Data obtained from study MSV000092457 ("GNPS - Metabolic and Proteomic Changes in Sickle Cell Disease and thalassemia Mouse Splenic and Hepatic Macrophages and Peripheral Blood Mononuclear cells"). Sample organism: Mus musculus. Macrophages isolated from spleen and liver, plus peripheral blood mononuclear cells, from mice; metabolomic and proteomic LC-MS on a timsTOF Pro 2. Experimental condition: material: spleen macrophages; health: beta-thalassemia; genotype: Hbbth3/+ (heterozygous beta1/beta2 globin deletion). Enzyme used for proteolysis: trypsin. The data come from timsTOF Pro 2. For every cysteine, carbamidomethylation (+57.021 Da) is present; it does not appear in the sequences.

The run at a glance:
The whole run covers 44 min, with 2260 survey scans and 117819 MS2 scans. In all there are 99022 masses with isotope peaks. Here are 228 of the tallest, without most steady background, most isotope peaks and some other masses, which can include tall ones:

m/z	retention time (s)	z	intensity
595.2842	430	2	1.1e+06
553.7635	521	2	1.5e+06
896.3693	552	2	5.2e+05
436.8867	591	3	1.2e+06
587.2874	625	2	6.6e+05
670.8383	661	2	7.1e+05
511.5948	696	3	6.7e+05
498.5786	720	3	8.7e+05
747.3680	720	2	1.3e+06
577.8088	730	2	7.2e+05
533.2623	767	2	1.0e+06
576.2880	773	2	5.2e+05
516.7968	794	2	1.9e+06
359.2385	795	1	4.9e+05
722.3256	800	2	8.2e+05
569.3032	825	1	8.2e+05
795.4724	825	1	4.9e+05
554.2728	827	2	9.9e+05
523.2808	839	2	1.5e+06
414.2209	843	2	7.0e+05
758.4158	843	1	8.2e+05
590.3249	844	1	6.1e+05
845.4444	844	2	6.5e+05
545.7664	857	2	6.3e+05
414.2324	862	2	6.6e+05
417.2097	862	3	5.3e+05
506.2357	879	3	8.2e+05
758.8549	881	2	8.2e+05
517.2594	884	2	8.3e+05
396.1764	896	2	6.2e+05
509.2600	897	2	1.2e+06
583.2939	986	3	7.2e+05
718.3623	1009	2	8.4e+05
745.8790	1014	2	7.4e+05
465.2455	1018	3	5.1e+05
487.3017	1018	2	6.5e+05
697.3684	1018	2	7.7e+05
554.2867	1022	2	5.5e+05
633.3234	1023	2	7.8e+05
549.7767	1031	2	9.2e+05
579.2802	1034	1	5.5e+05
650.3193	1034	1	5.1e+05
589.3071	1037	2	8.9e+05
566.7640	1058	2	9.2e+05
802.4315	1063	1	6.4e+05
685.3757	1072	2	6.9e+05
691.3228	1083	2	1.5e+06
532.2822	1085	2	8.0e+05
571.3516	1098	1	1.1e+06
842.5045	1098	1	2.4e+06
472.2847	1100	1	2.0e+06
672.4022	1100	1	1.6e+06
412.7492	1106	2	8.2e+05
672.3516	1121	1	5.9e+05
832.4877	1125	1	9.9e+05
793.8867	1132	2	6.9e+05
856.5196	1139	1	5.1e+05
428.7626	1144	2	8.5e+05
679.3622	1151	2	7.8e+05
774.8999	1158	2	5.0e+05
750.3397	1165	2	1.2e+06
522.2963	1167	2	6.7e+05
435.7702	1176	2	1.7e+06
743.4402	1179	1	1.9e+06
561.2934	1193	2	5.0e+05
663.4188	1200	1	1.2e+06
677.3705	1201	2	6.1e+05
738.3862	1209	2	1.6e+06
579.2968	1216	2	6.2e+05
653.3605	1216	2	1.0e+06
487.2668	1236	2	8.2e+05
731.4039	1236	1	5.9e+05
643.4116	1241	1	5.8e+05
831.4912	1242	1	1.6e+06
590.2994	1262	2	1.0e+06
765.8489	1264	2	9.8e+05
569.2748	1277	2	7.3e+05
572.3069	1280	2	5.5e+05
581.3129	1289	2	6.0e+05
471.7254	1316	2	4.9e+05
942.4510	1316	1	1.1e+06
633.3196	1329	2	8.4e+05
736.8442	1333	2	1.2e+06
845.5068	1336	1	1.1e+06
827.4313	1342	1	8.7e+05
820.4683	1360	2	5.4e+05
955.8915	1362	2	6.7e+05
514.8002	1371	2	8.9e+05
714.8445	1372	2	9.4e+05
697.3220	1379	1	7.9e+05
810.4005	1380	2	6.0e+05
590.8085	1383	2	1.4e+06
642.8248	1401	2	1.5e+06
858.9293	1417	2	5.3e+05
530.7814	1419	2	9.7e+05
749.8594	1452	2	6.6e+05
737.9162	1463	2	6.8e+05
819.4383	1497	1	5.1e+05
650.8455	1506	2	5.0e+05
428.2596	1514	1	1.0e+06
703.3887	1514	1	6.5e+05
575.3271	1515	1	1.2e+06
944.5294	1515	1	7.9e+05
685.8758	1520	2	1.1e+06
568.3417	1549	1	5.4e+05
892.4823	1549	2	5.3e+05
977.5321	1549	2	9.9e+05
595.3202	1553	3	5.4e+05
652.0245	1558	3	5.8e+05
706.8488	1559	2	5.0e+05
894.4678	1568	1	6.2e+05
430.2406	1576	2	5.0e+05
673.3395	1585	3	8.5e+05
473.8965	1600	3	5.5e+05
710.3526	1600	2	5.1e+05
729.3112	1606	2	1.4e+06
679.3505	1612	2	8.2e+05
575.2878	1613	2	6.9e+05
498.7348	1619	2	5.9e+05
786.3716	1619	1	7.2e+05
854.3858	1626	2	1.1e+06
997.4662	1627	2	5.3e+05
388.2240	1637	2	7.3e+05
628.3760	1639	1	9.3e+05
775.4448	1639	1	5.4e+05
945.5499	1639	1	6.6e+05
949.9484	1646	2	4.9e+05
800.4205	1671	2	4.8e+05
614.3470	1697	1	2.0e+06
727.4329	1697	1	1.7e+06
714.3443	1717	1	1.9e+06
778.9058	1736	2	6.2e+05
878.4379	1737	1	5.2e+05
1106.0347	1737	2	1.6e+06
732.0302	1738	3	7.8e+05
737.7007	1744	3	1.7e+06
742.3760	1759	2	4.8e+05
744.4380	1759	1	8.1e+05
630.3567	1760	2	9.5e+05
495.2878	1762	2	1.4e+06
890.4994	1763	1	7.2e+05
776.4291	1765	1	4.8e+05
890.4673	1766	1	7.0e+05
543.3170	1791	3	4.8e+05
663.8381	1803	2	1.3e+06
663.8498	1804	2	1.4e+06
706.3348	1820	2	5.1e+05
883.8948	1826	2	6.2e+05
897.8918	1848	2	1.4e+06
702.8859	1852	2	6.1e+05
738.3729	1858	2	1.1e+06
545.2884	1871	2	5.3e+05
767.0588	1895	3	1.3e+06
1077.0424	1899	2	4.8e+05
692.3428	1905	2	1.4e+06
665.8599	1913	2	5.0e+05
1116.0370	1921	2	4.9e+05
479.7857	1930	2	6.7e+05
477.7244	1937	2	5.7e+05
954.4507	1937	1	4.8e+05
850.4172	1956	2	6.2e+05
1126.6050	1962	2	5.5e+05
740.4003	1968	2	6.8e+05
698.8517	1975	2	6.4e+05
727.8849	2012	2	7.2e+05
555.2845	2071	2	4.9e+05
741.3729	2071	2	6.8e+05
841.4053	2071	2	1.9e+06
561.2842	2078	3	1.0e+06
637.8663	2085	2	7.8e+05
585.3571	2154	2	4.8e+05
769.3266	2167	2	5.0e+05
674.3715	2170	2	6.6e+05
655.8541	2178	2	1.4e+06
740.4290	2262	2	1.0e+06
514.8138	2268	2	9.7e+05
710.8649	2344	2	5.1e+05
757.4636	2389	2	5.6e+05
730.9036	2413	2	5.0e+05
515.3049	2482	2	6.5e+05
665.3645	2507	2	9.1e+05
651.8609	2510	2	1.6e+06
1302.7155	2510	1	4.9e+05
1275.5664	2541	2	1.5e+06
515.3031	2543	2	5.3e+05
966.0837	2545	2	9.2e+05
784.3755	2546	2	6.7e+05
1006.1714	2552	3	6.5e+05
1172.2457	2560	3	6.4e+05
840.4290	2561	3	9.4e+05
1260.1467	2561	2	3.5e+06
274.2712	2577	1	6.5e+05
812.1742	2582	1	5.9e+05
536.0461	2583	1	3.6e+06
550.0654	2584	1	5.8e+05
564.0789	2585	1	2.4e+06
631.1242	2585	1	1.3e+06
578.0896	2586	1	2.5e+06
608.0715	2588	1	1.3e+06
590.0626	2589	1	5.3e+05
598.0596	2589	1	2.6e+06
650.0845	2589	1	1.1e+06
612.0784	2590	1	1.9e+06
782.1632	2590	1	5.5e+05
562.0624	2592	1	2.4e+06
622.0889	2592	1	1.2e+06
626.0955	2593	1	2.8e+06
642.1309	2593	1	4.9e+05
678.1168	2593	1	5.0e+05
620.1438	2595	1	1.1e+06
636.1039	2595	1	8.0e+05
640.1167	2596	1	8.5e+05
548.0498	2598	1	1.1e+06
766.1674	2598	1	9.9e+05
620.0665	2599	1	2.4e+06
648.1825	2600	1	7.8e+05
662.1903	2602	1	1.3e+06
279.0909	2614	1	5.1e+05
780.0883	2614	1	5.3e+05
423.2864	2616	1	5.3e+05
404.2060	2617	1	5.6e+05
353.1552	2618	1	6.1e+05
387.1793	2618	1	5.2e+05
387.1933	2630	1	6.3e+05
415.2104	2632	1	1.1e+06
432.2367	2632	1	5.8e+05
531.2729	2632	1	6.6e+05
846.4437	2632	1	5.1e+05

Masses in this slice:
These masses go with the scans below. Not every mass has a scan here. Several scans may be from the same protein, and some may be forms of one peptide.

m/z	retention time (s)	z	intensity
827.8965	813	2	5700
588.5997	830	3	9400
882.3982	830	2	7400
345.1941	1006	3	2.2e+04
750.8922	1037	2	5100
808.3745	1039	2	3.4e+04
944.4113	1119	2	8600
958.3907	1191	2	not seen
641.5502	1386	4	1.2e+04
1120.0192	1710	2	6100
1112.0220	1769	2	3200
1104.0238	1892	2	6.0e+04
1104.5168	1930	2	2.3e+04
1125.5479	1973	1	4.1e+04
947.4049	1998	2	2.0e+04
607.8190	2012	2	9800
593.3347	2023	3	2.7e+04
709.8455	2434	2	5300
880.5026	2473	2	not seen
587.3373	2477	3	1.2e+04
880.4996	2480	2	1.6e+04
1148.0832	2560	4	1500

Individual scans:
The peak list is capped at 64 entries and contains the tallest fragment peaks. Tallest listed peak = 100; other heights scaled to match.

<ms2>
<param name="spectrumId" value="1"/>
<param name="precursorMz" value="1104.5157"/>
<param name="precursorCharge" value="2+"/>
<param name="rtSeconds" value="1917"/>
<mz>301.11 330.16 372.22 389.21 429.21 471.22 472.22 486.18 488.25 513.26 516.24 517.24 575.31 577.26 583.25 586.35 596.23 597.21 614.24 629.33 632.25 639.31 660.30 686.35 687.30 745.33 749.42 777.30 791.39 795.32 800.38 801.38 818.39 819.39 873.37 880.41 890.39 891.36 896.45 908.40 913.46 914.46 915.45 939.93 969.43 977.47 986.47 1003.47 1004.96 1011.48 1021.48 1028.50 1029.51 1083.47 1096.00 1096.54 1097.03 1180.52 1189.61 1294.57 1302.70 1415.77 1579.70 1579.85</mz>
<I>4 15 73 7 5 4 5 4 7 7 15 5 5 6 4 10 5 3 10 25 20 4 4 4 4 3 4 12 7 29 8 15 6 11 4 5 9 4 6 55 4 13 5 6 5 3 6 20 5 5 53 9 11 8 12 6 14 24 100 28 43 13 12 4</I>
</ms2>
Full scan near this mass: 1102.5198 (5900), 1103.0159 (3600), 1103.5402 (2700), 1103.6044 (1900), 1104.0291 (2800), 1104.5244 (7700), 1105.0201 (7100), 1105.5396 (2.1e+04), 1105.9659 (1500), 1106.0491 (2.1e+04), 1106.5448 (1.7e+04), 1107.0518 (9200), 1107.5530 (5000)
Interpretation: SLEWIGDINPNN(+0.98)GGTSYNQK - 0.90
Protein: Immunoglobulin heavy variable 1-26 (Ighv1-26, A0A075B5V0)
Fragment ions:
m/z 389.21: y3+
m/z 639.31: y5+
m/z 969.43: y9+
m/z 1083.47: y10+
m/z 1180.52: y11+
m/z 1294.57: y12+
m/z 1579.70: y15+
m/z 939.93: y17++
m/z 330.16: b3+
m/z 516.24: b4+
m/z 629.33: b5+
m/z 686.35: b6+
m/z 801.38: b7+
m/z 914.46: b8+
m/z 1028.50: b9+
m/z 896.45: b8-H2O+
m/z 1011.48: b9-NH3+
m/z 488.25: a4+
m/z 1096.00: parent-NH3++
m/z 429.21: LEW internal
m/z 472.22: WIGD internal
m/z 1029.51: b9+ iso1

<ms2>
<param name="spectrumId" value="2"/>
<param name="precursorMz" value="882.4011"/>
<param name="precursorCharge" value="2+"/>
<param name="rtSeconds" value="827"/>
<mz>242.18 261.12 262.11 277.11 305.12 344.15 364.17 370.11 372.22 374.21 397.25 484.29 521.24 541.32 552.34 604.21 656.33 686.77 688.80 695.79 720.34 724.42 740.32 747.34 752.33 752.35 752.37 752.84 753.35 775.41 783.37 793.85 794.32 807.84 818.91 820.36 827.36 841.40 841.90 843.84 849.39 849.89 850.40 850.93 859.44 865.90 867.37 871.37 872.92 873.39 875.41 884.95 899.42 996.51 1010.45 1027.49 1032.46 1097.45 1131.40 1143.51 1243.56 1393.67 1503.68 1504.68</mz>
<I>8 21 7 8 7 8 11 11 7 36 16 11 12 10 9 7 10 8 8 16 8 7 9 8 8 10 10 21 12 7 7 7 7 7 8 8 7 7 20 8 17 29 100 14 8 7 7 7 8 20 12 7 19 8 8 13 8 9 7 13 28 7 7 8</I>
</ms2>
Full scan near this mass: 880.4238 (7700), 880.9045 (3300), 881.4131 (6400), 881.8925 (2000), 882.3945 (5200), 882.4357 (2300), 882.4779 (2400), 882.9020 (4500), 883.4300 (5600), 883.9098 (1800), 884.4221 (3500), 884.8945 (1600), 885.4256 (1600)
Interpretation: IM(+15.99)IM(+15.99)TDQDQDGSHIK - 0.99
Protein: DNA topoisomerase 2-alpha (Top2a, Q01320) (or a close relative)
Fragment ions:
m/z 397.25: y3+
m/z 484.29: y4+
m/z 541.32: y5+
m/z 656.33: y6+
m/z 899.42: y8+
m/z 1027.49: y9+
m/z 1243.56: y11+
m/z 695.79: y12++
m/z 1503.68: y13+
m/z 752.33: y13++
m/z 261.12: b2+
m/z 374.21: b3+
m/z 521.24: b4+
m/z 242.18: y2-H2O+
m/z 1010.45: y9-NH3+
m/z 720.34: y13-CH4SO++
m/z 850.40: parent-CH4SO++
m/z 873.39: parent-H2O++
m/z 1504.68: y13+ iso1

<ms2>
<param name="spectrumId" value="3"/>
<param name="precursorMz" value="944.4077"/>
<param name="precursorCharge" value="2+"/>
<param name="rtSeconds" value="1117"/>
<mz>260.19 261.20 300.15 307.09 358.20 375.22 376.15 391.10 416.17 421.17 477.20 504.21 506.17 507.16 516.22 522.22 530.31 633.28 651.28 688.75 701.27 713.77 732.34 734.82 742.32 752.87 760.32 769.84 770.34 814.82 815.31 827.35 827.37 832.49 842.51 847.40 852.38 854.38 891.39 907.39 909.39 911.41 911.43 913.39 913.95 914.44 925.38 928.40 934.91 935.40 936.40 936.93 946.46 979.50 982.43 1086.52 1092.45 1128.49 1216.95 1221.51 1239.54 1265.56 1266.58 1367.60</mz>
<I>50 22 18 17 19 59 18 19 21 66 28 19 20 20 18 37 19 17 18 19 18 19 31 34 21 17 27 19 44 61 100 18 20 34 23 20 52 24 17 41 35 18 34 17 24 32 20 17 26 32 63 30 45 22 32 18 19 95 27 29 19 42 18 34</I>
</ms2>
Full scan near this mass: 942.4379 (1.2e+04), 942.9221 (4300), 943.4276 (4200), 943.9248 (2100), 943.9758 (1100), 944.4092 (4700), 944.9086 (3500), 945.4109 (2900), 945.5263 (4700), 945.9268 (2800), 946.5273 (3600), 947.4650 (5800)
Interpretation: AYDATTHFETTCDDIK - 0.99
Protein: Rab GDP dissociation inhibitor beta (Gdi2, Q61598)
Fragment ions:
m/z 260.19: y2+
m/z 375.22: y3+
m/z 852.38: y7+
m/z 1128.49: y9+
m/z 1265.56: y10+
m/z 633.28: y10++
m/z 769.84: y13++
m/z 827.35: y14++
m/z 421.17: b4+
m/z 522.22: b5+
m/z 760.32: b7+
m/z 907.39: b8+
m/z 814.82: b14++
m/z 358.20: y3-NH3+
m/z 504.21: b5-H2O+
m/z 742.32: b7-H2O+
m/z 935.40: parent-H2O++

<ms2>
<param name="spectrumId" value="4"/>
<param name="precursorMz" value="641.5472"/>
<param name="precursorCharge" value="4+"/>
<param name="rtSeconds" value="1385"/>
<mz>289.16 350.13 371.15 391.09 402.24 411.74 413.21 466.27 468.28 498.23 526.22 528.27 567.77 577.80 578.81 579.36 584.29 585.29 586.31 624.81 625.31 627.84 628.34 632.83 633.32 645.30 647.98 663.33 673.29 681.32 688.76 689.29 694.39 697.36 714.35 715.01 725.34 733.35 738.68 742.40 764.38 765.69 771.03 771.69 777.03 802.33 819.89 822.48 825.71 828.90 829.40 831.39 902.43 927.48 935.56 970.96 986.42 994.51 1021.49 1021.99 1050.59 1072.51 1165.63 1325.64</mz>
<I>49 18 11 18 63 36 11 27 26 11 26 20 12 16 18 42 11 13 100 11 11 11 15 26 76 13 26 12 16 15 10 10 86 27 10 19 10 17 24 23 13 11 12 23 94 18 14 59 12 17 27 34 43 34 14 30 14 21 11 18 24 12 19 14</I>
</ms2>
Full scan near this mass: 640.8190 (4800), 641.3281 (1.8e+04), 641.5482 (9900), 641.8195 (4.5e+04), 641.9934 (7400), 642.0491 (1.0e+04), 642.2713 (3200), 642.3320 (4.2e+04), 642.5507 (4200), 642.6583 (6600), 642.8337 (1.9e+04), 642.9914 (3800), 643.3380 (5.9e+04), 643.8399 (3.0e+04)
Against scan 3, this peptide measures about 675.36 Da heavier. Shifted by that mass, divided by the ion's charge: that scan's y2+ to 935.56 (y7+ here), y3+ to 1050.59 (y8+ here), y10++ to 970.96 (y15++ here).
Interpretation: AYDATTHFETTCDDIKDIYKR - 0.99
Protein: Rab GDP dissociation inhibitor beta (Gdi2, Q61598)
Fragment ions:
m/z 466.27: y3+
m/z 579.36: y4+
m/z 694.39: y5+
m/z 822.48: y6+
m/z 411.74: y6++
m/z 935.56: y7+
m/z 468.28: y7++
m/z 1050.59: y8+
m/z 1165.63: y9+
m/z 1325.64: y10+
m/z 663.33: y10++
m/z 764.38: y12++
m/z 828.90: y13++
m/z 902.43: y14++
m/z 970.96: y15++
m/z 1021.49: y16++
m/z 681.32: y16+++
m/z 715.01: y17+++
m/z 738.68: y18+++
m/z 777.03: y19+++
m/z 831.39: y20+++
m/z 350.13: b3+
m/z 819.89: y13-H2O++
m/z 391.09: CDD internal
m/z 829.40: y13++ iso1
m/z 1021.99: y16++ iso1

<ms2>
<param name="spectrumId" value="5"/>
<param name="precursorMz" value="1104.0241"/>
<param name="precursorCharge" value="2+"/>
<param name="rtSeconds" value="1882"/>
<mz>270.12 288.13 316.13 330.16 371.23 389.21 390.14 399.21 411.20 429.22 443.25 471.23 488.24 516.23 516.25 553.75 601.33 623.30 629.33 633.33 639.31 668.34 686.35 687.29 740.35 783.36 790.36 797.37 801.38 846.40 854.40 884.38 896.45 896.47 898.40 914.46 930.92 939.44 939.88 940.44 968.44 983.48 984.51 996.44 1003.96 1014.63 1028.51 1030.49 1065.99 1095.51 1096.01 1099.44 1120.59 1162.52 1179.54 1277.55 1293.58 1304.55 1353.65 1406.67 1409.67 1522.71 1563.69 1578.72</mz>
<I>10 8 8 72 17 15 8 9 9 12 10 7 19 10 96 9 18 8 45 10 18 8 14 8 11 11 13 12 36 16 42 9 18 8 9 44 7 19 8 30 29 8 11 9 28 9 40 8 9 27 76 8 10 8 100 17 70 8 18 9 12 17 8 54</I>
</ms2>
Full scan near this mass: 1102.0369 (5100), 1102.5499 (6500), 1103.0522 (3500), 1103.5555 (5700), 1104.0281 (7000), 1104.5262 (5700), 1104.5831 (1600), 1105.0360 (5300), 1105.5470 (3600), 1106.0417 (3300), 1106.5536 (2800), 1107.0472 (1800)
Compared with scan 1, the neutral mass is about 0.98 Da lighter. The peaks in common include scan 1's b4+, b5+, b6+, b7+, b8+, b9+, y3+ and y5+. Shifted by that mass, divided by the ion's charge: that scan's y9+ to 968.44, y11+ to 1179.54, y12+ to 1293.58, y15+ to 1578.72, y17++ to 939.44.
Interpretation: SLEWIGDINPNNGGTSYNQK - 0.99
Protein: Immunoglobulin heavy variable 1-26 (Ighv1-26, A0A075B5V0)
Fragment ions:
m/z 389.21: y3+
m/z 639.31: y5+
m/z 740.35: y6+
m/z 797.37: y7+
m/z 854.40: y8+
m/z 968.44: y9+
m/z 1179.54: y11+
m/z 1293.58: y12+
m/z 1406.67: y13+
m/z 1578.72: y15+
m/z 846.40: y16++
m/z 939.44: y17++
m/z 1003.96: y18++
m/z 330.16: b3+
m/z 516.25: b4+
m/z 629.33: b5+
m/z 686.35: b6+
m/z 801.38: b7+
m/z 914.46: b8+
m/z 1028.51: b9+
m/z 1353.65: b12+
m/z 1162.52: y11-NH3+
m/z 930.92: y17-NH3++
m/z 668.34: b6-H2O+
m/z 783.36: b7-H2O+
m/z 896.45: b8-H2O+
m/z 601.33: a5+
m/z 1095.51: parent-NH3++
m/z 316.13: EW internal
m/z 429.22: LEW internal

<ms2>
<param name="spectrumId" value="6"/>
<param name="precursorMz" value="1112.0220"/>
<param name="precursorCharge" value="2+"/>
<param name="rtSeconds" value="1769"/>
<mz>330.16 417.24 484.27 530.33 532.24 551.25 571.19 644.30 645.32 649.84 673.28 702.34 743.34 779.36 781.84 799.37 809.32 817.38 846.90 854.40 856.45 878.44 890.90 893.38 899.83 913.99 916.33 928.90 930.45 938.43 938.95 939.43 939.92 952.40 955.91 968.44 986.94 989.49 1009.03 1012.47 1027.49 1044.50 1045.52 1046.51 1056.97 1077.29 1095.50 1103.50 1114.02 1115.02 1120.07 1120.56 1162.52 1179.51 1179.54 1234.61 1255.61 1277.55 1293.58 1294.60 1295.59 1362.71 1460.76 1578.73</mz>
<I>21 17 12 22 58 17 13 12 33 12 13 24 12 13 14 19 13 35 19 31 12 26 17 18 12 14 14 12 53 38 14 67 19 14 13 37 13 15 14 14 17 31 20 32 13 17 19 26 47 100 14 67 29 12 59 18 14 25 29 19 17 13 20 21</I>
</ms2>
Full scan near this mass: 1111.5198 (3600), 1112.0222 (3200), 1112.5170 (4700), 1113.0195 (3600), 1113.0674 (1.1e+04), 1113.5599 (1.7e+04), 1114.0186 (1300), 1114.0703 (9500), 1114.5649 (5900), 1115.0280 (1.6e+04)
Interpretation: SLEW(+15.99)IGDINPNNGGTSYNQK - 0.40
Protein: Immunoglobulin heavy variable 1-26 (Ighv1-26, A0A075B5V0), if the peptide is right
Fragment ions:
m/z 854.40: y8+
m/z 968.44: y9+
m/z 1179.54: y11+
m/z 1293.58: y12+
m/z 1578.73: y15+
m/z 330.16: b3+
m/z 532.24: b4+
m/z 645.32: b5+
m/z 702.34: b6+
m/z 817.38: b7+
m/z 930.45: b8+
m/z 1044.50: b9+
m/z 1255.61: b11+
m/z 779.36: y7-H2O+
m/z 1162.52: y11-NH3+
m/z 938.43: y17-H2O++
m/z 799.37: b7-H2O+
m/z 1027.49: b9-NH3+
m/z 1103.50: parent-NH3++

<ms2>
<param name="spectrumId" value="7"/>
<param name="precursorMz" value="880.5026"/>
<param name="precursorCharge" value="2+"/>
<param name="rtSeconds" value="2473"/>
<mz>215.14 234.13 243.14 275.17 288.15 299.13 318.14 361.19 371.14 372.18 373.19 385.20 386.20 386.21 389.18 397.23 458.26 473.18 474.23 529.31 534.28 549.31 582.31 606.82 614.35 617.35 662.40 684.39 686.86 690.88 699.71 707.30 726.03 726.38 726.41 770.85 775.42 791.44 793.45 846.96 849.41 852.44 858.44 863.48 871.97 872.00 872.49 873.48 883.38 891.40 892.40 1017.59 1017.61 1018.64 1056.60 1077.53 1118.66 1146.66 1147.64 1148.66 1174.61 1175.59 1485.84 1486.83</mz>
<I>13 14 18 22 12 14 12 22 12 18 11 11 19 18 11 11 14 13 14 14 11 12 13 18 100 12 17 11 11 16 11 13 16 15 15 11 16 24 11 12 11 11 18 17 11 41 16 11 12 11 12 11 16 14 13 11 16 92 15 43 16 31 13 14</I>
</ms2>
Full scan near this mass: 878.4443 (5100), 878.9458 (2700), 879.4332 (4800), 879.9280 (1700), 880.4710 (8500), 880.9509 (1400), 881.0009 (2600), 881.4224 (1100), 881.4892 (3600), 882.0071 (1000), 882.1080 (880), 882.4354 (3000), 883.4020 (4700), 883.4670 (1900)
Interpretation: no peptide assigned

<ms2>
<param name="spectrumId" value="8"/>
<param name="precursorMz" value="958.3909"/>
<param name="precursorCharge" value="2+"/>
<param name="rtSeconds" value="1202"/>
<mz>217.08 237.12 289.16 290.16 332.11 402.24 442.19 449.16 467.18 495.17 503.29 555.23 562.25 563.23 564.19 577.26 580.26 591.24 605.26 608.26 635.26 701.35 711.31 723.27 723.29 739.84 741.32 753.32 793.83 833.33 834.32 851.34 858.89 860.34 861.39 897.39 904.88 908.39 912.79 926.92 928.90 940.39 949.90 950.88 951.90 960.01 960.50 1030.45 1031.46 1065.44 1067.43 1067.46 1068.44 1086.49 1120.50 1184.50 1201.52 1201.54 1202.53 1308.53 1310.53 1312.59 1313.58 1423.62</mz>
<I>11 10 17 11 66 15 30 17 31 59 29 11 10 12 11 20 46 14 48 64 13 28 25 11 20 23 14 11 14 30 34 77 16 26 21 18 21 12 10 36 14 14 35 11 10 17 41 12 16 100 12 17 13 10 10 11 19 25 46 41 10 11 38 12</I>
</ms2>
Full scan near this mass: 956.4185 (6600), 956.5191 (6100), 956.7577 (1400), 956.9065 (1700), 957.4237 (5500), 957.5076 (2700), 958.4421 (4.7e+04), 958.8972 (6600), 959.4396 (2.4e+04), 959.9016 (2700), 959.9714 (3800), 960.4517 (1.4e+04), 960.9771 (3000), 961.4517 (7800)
Interpretation: TDDYLDQP(+15.99)CCETINR - 0.75
Protein: Rab GDP dissociation inhibitor beta (Gdi2, Q61598), if the peptide is right
Fragment ions:
m/z 289.16: y2+
m/z 402.24: y3+
m/z 503.29: y4+
m/z 1065.44: y8+
m/z 1308.53: y10+
m/z 711.31: y11++
m/z 217.08: b2+
m/z 332.11: b3+
m/z 495.17: b4+
m/z 608.26: b5+
m/z 723.29: b6+
m/z 851.34: b7+
m/z 833.33: b7-H2O+
m/z 834.32: b7-NH3+
m/z 467.18: a4+
m/z 580.26: a5+

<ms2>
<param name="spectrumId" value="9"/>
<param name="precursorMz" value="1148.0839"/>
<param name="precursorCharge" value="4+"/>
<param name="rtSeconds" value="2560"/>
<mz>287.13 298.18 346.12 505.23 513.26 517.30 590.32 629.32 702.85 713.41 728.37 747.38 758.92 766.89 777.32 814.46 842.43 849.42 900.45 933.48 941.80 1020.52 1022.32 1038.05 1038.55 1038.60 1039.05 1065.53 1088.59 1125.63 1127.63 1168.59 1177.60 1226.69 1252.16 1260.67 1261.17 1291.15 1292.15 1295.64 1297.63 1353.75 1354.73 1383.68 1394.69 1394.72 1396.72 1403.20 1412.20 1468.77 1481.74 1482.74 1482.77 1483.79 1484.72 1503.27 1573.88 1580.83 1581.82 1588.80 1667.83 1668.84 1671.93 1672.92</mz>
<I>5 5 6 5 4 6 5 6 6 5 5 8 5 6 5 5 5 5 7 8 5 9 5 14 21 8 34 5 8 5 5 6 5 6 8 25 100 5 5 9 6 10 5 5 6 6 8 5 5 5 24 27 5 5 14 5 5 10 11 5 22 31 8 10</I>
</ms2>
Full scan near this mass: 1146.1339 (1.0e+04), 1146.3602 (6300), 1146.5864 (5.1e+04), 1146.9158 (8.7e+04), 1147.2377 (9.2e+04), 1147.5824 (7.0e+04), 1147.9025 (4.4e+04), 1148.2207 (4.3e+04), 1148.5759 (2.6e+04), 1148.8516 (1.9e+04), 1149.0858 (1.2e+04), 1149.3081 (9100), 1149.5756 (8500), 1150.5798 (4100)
Interpretation: no confident match

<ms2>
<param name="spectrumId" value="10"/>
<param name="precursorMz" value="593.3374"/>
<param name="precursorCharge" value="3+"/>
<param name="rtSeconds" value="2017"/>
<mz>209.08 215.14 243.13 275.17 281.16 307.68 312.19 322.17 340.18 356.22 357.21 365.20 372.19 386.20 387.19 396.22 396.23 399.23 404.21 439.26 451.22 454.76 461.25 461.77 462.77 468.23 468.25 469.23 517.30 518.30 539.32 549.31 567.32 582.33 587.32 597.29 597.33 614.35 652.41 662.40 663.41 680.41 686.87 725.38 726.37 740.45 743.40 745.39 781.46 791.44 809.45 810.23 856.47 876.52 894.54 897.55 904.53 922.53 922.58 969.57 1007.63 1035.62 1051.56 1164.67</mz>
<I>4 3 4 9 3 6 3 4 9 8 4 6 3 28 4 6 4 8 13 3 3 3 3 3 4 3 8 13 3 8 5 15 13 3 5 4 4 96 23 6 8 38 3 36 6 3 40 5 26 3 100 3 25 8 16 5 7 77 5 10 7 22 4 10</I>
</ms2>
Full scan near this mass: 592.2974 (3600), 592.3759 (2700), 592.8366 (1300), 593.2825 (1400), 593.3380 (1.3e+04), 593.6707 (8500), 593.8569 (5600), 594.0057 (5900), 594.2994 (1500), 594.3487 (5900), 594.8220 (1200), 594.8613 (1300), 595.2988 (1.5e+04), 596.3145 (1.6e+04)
Interpretation: EIRPALELLEPIEQK - 0.99
Protein: Rab GDP dissociation inhibitor beta (Gdi2, Q61598)
Fragment ions:
m/z 275.17: y2+
m/z 404.21: y3+
m/z 517.30: y4+
m/z 614.35: y5+
m/z 307.68: y5++
m/z 743.40: y6+
m/z 856.47: y7+
m/z 969.57: y8+
m/z 243.13: b2+
m/z 399.23: b3+
m/z 567.32: b5+
m/z 680.41: b6+
m/z 809.45: b7+
m/z 922.53: b8+
m/z 461.77: b8++
m/z 1035.62: b9+
m/z 1164.67: b10+
m/z 386.20: y3-H2O+
m/z 387.19: y3-NH3+
m/z 597.33: y5-NH3+
m/z 725.38: y6-H2O+
m/z 726.37: y6-NH3+
m/z 549.31: b5-H2O+
m/z 662.40: b6-H2O+
m/z 791.44: b7-H2O+
m/z 396.22: b7-H2O++
m/z 904.53: b8-H2O+
m/z 215.14: a2+
m/z 652.41: a6+
m/z 781.46: a7+
m/z 894.54: a8+
m/z 356.22: LEL internal

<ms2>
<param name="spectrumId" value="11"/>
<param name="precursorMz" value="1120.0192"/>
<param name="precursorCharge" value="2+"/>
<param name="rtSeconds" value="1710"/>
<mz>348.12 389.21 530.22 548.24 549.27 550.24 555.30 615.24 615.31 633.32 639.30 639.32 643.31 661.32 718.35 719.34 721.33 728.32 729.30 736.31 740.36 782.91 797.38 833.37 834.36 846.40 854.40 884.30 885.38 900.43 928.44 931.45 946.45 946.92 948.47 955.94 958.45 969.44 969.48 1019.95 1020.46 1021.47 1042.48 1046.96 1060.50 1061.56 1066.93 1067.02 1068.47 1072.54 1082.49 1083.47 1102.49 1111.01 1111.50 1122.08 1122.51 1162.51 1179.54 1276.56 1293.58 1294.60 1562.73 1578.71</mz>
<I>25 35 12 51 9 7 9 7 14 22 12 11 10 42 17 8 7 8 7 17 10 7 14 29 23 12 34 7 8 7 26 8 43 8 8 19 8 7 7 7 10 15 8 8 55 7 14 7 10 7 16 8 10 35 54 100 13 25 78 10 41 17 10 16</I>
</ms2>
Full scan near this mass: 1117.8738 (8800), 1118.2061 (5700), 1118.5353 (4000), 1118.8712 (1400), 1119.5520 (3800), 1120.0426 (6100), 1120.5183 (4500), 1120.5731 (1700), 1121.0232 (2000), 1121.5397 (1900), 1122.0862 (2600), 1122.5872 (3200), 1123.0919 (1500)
Compared with scan 5, this peptide measures about 31.99 Da heavier. The peaks in common include that scan's y5+, y6+, y7+, y8+, y11+, y12+, y15+ and y16++. Moved by the same mass: scan 5's b4+ to 548.24, b5+ to 661.32, b6+ to 718.35, b7+ to 833.37, b8+ to 946.45.
Interpretation: SLEW(+31.99)IGDINPNNGGTSYNQK - 0.85
Protein: Immunoglobulin heavy variable 1-26 (Ighv1-26, A0A075B5V0)
Fragment ions:
m/z 389.21: y3+
m/z 639.32: y5+
m/z 740.36: y6+
m/z 797.38: y7+
m/z 854.40: y8+
m/z 1082.49: y10+
m/z 1179.54: y11+
m/z 1293.58: y12+
m/z 1578.71: y15+
m/z 846.40: y16++
m/z 1019.95: y18++
m/z 548.24: b4+
m/z 661.32: b5+
m/z 718.35: b6+
m/z 833.37: b7+
m/z 946.45: b8+
m/z 1060.50: b9+
m/z 1162.51: y11-NH3+
m/z 1276.56: y12-NH3+
m/z 946.92: y17-NH3++
m/z 530.22: b4-H2O+
m/z 643.31: b5-H2O+
m/z 928.44: b8-H2O+
m/z 1042.48: b9-H2O+
m/z 633.32: a5+
m/z 1111.01: parent-H2O++
m/z 1111.50: parent-NH3++
m/z 348.12: EW(+31.99) internal

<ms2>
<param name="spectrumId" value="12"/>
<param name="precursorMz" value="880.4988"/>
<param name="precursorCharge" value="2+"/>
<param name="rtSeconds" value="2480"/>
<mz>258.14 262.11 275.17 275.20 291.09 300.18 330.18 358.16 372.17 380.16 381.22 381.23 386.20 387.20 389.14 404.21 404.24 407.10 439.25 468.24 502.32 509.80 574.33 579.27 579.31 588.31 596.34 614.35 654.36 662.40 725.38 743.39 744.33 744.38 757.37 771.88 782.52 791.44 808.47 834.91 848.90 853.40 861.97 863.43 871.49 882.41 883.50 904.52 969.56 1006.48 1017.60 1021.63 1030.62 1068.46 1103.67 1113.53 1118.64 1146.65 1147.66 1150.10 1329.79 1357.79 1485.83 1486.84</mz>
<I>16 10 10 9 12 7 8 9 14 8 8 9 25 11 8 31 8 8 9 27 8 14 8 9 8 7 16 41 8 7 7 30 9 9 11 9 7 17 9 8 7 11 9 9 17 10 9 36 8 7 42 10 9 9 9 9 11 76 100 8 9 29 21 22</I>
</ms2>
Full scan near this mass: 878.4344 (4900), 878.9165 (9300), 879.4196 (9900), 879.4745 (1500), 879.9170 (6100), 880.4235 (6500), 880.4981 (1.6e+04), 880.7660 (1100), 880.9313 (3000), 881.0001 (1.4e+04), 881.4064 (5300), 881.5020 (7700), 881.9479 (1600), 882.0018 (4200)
Relative to scan 10, this peptide measures about 18.01 Da lighter. Shared peaks include that scan's y2+, y3+, y5+, y6+ and y8+. Shifted by that mass: that scan's b3+ to 381.23, b6+ to 662.40, b7+ to 791.44, b8+ to 904.52, b9+ to 1017.60.
Interpretation: (-18.01)-EIRPALELLEPIEQK - 0.55
Protein: Rab GDP dissociation inhibitor beta (Gdi2, Q61598), if the peptide is right
Fragment ions:
m/z 275.17: y2+
m/z 404.21: y3+
m/z 614.35: y5+
m/z 743.39: y6+
m/z 969.56: y8+
m/z 381.23: b3+
m/z 662.40: b6+
m/z 791.44: b7+
m/z 904.52: b8+
m/z 1017.60: b9+
m/z 1146.65: b10+
m/z 1485.83: b13+
m/z 258.14: y2-NH3+
m/z 386.20: y3-H2O+
m/z 596.34: y5-H2O+
m/z 725.38: y6-H2O+
m/z 871.49: parent-H2O++
m/z 468.24: PIEQ internal
m/z 1147.66: b10+ iso1

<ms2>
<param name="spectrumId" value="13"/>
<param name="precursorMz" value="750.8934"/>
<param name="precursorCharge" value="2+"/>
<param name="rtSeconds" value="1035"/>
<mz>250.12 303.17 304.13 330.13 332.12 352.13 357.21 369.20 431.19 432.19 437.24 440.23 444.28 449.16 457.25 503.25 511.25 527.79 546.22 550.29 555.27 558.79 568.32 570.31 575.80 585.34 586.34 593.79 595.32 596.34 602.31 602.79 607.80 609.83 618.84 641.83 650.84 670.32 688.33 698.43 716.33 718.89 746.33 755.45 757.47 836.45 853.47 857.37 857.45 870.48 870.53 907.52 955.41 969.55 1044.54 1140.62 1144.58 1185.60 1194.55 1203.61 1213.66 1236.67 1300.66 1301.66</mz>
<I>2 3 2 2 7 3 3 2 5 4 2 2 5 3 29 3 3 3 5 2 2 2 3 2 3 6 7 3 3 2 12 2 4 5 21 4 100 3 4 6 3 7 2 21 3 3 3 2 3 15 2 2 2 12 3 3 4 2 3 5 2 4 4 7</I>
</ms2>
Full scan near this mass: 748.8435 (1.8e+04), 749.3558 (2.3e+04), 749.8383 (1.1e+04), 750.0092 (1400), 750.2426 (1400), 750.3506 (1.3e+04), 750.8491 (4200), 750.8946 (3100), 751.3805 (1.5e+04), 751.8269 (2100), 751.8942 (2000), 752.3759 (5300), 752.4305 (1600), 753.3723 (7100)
Interpretation: SIPSM(+15.99)VDGLKPGQR - 0.99
Protein: DNA topoisomerase 2-alpha (Top2a, Q01320)
Fragment ions:
m/z 303.17: y2+
m/z 457.25: y4+
m/z 585.34: y5+
m/z 698.43: y6+
m/z 755.45: y7+
m/z 870.48: y8+
m/z 969.55: y9+
m/z 558.79: y10++
m/z 1203.61: y11+
m/z 602.31: y11++
m/z 1300.66: y12+
m/z 650.84: y12++
m/z 746.33: b7+
m/z 1044.54: b10+
m/z 440.23: y4-NH3+
m/z 568.32: y5-NH3+
m/z 1185.60: y11-H2O+
m/z 570.31: y11-CH4SO++
m/z 593.79: y11-NH3++
m/z 1236.67: y12-CH4SO+
m/z 618.84: y12-CH4SO++
m/z 641.83: y12-H2O++
m/z 718.89: parent-CH4SO++
m/z 332.12: PSM(+15.99) internal
m/z 431.19: PSM(+15.99)V internal
m/z 449.16: SM(+15.99)VD internal
m/z 546.22: PSM(+15.99)VD internal

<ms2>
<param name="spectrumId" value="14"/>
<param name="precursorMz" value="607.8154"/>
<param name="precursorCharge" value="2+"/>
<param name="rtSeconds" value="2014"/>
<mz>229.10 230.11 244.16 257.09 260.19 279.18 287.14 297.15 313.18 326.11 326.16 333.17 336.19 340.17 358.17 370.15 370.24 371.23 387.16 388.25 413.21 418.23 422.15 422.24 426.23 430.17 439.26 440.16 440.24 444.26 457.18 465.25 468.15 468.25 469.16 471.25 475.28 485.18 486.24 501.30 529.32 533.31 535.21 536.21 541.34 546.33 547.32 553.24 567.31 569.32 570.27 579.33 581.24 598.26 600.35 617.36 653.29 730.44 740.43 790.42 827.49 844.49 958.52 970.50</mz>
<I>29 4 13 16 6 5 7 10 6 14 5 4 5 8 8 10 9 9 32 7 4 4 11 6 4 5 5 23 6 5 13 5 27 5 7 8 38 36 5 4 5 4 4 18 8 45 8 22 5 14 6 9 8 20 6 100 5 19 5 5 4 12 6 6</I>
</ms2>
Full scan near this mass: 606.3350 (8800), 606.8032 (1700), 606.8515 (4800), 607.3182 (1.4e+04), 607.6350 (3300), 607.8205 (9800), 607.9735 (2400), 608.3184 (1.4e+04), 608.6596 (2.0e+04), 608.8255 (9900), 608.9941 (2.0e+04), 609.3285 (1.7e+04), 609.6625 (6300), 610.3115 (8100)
Interpretation: no reliable match

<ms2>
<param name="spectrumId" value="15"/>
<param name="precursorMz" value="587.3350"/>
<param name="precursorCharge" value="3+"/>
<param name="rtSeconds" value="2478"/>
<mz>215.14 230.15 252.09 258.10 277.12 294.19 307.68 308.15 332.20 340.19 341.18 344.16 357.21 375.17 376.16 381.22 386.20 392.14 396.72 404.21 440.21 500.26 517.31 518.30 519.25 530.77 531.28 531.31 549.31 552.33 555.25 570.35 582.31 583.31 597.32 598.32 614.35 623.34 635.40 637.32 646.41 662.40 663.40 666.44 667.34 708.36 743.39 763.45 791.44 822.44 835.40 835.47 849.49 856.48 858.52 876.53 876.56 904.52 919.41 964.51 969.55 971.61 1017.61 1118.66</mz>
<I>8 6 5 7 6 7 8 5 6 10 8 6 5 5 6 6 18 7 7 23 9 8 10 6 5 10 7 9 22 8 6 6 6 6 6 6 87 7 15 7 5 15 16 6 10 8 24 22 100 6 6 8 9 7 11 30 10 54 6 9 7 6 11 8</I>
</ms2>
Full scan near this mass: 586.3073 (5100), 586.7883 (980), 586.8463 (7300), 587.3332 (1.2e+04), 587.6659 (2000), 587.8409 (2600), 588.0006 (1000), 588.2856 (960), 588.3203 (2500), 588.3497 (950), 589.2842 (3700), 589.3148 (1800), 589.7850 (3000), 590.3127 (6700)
Relative to scan 10, this peptide measures about 18.01 Da lighter. Recurring here: scan 10's y5+, y5++, y6+ and y8+. Shifted by that mass: that scan's b5+ to 549.31, b6+ to 662.40, b7+ to 791.44, b8+ to 904.52, b9+ to 1017.61.
Interpretation: (-18.01)-EIRPALELLEPIEQK - 0.65
Protein: Rab GDP dissociation inhibitor beta (Gdi2, Q61598), if the peptide is right
Fragment ions:
m/z 614.35: y5+
m/z 307.68: y5++
m/z 743.39: y6+
m/z 969.55: y8+
m/z 549.31: b5+
m/z 662.40: b6+
m/z 791.44: b7+
m/z 904.52: b8+
m/z 1017.61: b9+
m/z 386.20: y3-H2O+
m/z 597.32: y5-NH3+
m/z 763.45: a7+
m/z 876.53: a8+
m/z 340.19: LEP internal

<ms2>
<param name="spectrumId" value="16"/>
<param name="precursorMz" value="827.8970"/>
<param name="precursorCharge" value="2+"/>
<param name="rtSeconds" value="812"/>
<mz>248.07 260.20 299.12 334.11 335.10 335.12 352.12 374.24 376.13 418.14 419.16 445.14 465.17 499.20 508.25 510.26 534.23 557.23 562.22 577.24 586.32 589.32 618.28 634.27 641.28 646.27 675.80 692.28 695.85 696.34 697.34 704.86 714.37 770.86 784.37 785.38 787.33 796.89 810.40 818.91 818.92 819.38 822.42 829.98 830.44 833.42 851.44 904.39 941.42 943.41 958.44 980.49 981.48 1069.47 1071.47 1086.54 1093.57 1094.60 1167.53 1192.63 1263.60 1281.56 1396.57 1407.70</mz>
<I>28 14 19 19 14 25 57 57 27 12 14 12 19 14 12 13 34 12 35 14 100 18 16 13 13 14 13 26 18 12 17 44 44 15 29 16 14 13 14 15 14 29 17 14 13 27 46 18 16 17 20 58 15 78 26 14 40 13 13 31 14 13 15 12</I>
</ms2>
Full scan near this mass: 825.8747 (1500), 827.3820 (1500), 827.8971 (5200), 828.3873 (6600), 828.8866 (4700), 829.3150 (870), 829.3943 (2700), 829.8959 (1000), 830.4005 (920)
Interpretation: SCSQVLEHQPDNIK - 0.99
Protein: Peptidyl-prolyl cis-trans isomerase FKBP8 (Fkbp8, O35465)
Fragment ions:
m/z 260.20: y2+
m/z 374.24: y3+
m/z 586.32: y5+
m/z 714.37: y6+
m/z 851.44: y7+
m/z 980.49: y8+
m/z 1093.57: y9+
m/z 1192.63: y10+
m/z 1407.70: y12+
m/z 784.37: y13++
m/z 248.07: b2+
m/z 335.10: b3+
m/z 562.22: b5+
m/z 941.42: b8+
m/z 1069.47: b9+
m/z 1281.56: b11+
m/z 641.28: b11++
m/z 697.34: y6-NH3+
m/z 833.42: y7-H2O+
m/z 695.85: y12-NH3++
m/z 787.33: b7-NH3+
m/z 534.23: a5+
m/z 819.38: parent-NH3++
m/z 376.13: CSQ internal

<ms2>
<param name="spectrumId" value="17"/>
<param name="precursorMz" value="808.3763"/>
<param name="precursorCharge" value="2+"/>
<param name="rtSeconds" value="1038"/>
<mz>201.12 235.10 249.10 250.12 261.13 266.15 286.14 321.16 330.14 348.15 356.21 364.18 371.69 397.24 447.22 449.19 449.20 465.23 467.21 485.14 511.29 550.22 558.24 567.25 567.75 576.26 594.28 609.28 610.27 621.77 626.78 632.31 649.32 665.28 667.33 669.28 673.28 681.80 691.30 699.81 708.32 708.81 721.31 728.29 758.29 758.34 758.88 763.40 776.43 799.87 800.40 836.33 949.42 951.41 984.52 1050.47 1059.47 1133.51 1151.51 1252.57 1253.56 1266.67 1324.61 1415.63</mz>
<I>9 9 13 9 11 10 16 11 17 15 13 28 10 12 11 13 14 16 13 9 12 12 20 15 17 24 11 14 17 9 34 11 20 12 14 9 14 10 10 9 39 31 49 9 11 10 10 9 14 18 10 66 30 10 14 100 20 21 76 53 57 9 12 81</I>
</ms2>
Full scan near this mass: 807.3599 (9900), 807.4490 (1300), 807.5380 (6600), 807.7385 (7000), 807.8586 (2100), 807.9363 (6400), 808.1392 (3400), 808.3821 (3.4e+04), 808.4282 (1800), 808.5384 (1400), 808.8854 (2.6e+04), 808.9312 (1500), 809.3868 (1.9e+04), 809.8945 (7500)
Interpretation: TVYTTTLDYNCHK - 0.99
Protein: Refilin-B (Rflnb, Q5SVD0)
Fragment ions:
m/z 558.24: y4+
m/z 721.31: y5+
m/z 836.33: y6+
m/z 949.42: y7+
m/z 1050.47: y8+
m/z 1151.51: y9+
m/z 576.26: y9++
m/z 1252.57: y10+
m/z 626.78: y10++
m/z 1415.63: y11+
m/z 708.32: y11++
m/z 201.12: b2+
m/z 364.18: b3+
m/z 465.23: b4+
m/z 667.33: b6+
m/z 1133.51: y9-H2O+
m/z 567.25: y9-H2O++
m/z 567.75: y9-NH3++
m/z 699.81: y11-NH3++
m/z 447.22: b4-H2O+
m/z 649.32: b6-H2O+
m/z 799.87: parent-NH3++
m/z 1253.56: y10+ iso1

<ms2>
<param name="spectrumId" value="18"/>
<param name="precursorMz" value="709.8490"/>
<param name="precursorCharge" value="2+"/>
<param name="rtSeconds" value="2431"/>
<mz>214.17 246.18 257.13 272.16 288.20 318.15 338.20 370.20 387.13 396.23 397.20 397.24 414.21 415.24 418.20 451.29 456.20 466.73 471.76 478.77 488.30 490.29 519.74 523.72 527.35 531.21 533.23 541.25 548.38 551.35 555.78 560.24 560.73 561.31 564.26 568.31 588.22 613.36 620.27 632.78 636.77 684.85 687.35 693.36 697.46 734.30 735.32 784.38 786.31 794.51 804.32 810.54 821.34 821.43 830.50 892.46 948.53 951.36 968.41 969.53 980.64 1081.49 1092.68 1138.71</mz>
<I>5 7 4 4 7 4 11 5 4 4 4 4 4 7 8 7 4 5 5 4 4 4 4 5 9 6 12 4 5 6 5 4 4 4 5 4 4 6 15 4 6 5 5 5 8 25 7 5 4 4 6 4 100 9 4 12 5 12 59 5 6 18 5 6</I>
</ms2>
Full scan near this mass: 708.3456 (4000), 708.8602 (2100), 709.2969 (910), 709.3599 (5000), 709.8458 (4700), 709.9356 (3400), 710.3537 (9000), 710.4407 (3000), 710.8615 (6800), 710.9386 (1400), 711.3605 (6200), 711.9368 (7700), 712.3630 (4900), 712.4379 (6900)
Interpretation: (-18.01)-ELILFSNSDNER - 0.70
Protein: DNA topoisomerase 2-alpha (Top2a, Q01320) (or a close relative), if the peptide is right
Fragment ions:
m/z 418.20: y3+
m/z 533.23: y4+
m/z 620.27: y5+
m/z 734.30: y6+
m/z 821.34: y7+
m/z 968.41: y8+
m/z 1081.49: y9+
m/z 541.25: y9++
m/z 338.20: b3+
m/z 451.29: b4+
m/z 804.32: y7-NH3+
m/z 951.36: y8-NH3+

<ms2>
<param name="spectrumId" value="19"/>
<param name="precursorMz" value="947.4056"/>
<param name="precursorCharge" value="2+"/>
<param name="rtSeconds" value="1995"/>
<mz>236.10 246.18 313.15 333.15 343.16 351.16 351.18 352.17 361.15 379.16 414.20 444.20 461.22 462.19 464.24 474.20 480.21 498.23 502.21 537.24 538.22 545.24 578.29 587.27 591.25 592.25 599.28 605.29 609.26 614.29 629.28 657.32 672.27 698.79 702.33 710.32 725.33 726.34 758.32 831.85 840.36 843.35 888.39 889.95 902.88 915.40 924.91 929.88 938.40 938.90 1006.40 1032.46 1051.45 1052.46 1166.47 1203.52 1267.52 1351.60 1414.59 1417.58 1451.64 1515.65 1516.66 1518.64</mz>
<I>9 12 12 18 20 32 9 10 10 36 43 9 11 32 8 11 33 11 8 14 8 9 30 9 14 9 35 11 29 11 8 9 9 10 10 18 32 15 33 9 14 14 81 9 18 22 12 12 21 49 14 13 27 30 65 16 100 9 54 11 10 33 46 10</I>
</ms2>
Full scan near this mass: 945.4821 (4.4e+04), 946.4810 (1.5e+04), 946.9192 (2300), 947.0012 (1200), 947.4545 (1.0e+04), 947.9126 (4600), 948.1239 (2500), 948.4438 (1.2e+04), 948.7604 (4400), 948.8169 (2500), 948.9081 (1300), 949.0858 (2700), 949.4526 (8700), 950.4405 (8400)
Interpretation: ASGYTFTDYYM(+15.99)NW(+31.99)VK - 0.90
Protein: Immunoglobulin heavy variable 1-26 (Ighv1-26, A0A075B5V0)
Fragment ions:
m/z 246.18: y2+
m/z 578.29: y4+
m/z 725.33: y5+
m/z 888.39: y6+
m/z 1051.45: y7+
m/z 1166.47: y8+
m/z 1267.52: y9+
m/z 1414.59: y10+
m/z 1515.65: y11+
m/z 758.32: y11++
m/z 379.16: b4+
m/z 480.21: b5+
m/z 843.35: b8+
m/z 1006.40: b9+
m/z 1203.52: y9-CH4SO+
m/z 698.79: y10-H2O++
m/z 1451.64: y11-CH4SO+
m/z 902.88: y14-H2O++
m/z 361.15: b4-H2O+
m/z 462.19: b5-H2O+
m/z 609.26: b6-H2O+
m/z 710.32: b7-H2O+
m/z 351.16: a4+
m/z 915.40: parent-CH4SO++
m/z 1052.46: y7+ iso1
m/z 1516.66: y11+ iso1

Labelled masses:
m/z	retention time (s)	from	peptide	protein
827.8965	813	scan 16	SCSQVLEHQPDNIK	Fkbp8
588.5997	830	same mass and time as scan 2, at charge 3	IM(+15.99)IM(+15.99)TDQDQDGSHIK	Top2a (or a close relative)
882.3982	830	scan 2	IM(+15.99)IM(+15.99)TDQDQDGSHIK	Top2a (or a close relative)
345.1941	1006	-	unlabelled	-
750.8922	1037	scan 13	SIPSM(+15.99)VDGLKPGQR	Top2a
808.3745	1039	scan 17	TVYTTTLDYNCHK	Rflnb
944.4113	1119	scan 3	AYDATTHFETTCDDIK	Gdi2
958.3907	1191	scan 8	TDDYLDQP(+15.99)CCETINR (uncertain)	Gdi2, if the peptide is right
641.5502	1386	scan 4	AYDATTHFETTCDDIKDIYKR	Gdi2
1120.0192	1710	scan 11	SLEW(+31.99)IGDINPNNGGTSYNQK	Ighv1-26
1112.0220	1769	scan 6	SLEW(+15.99)IGDINPNNGGTSYNQK (only a guess)	Ighv1-26, if the peptide is right
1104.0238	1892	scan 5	SLEWIGDINPNNGGTSYNQK	Ighv1-26
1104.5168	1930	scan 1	SLEWIGDINPNN(+0.98)GGTSYNQK	Ighv1-26
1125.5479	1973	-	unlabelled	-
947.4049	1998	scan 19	ASGYTFTDYYM(+15.99)NW(+31.99)VK	Ighv1-26
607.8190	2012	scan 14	unlabelled	-
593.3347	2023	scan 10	EIRPALELLEPIEQK	Gdi2
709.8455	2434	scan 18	(-18.01)-ELILFSNSDNER (uncertain)	Top2a (or a close relative), if the peptide is right
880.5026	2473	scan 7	unlabelled	-
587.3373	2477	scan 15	(-18.01)-EIRPALELLEPIEQK (uncertain)	Gdi2, if the peptide is right
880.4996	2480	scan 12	(-18.01)-EIRPALELLEPIEQK (uncertain)	Gdi2, if the peptide is right
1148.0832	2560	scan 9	unlabelled	-

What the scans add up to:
- Scans 1, 5, 11 and 19: 2 peptides of Immunoglobulin heavy variable 1-26 (Ighv1-26, A0A075B5V0). These scans cover residues 43-57 and 63-82 of its 117 residues. Scan 6 may belong here too.
- Scans 2 and 13: 2 peptides of DNA topoisomerase 2-alpha (Top2a, Q01320). These scans cover residues 535-549 and 713-726 of its 1528 residues. 1 of the peptides could also come from a close relative. Scan 18 may belong here too.
- Scans 3, 4 and 10: 3 peptides of Rab GDP dissociation inhibitor beta (Gdi2, Q61598). These scans cover residues 365-379 and 403-423 of its 445 residues. Scans 8, 12 and 15 may belong here too.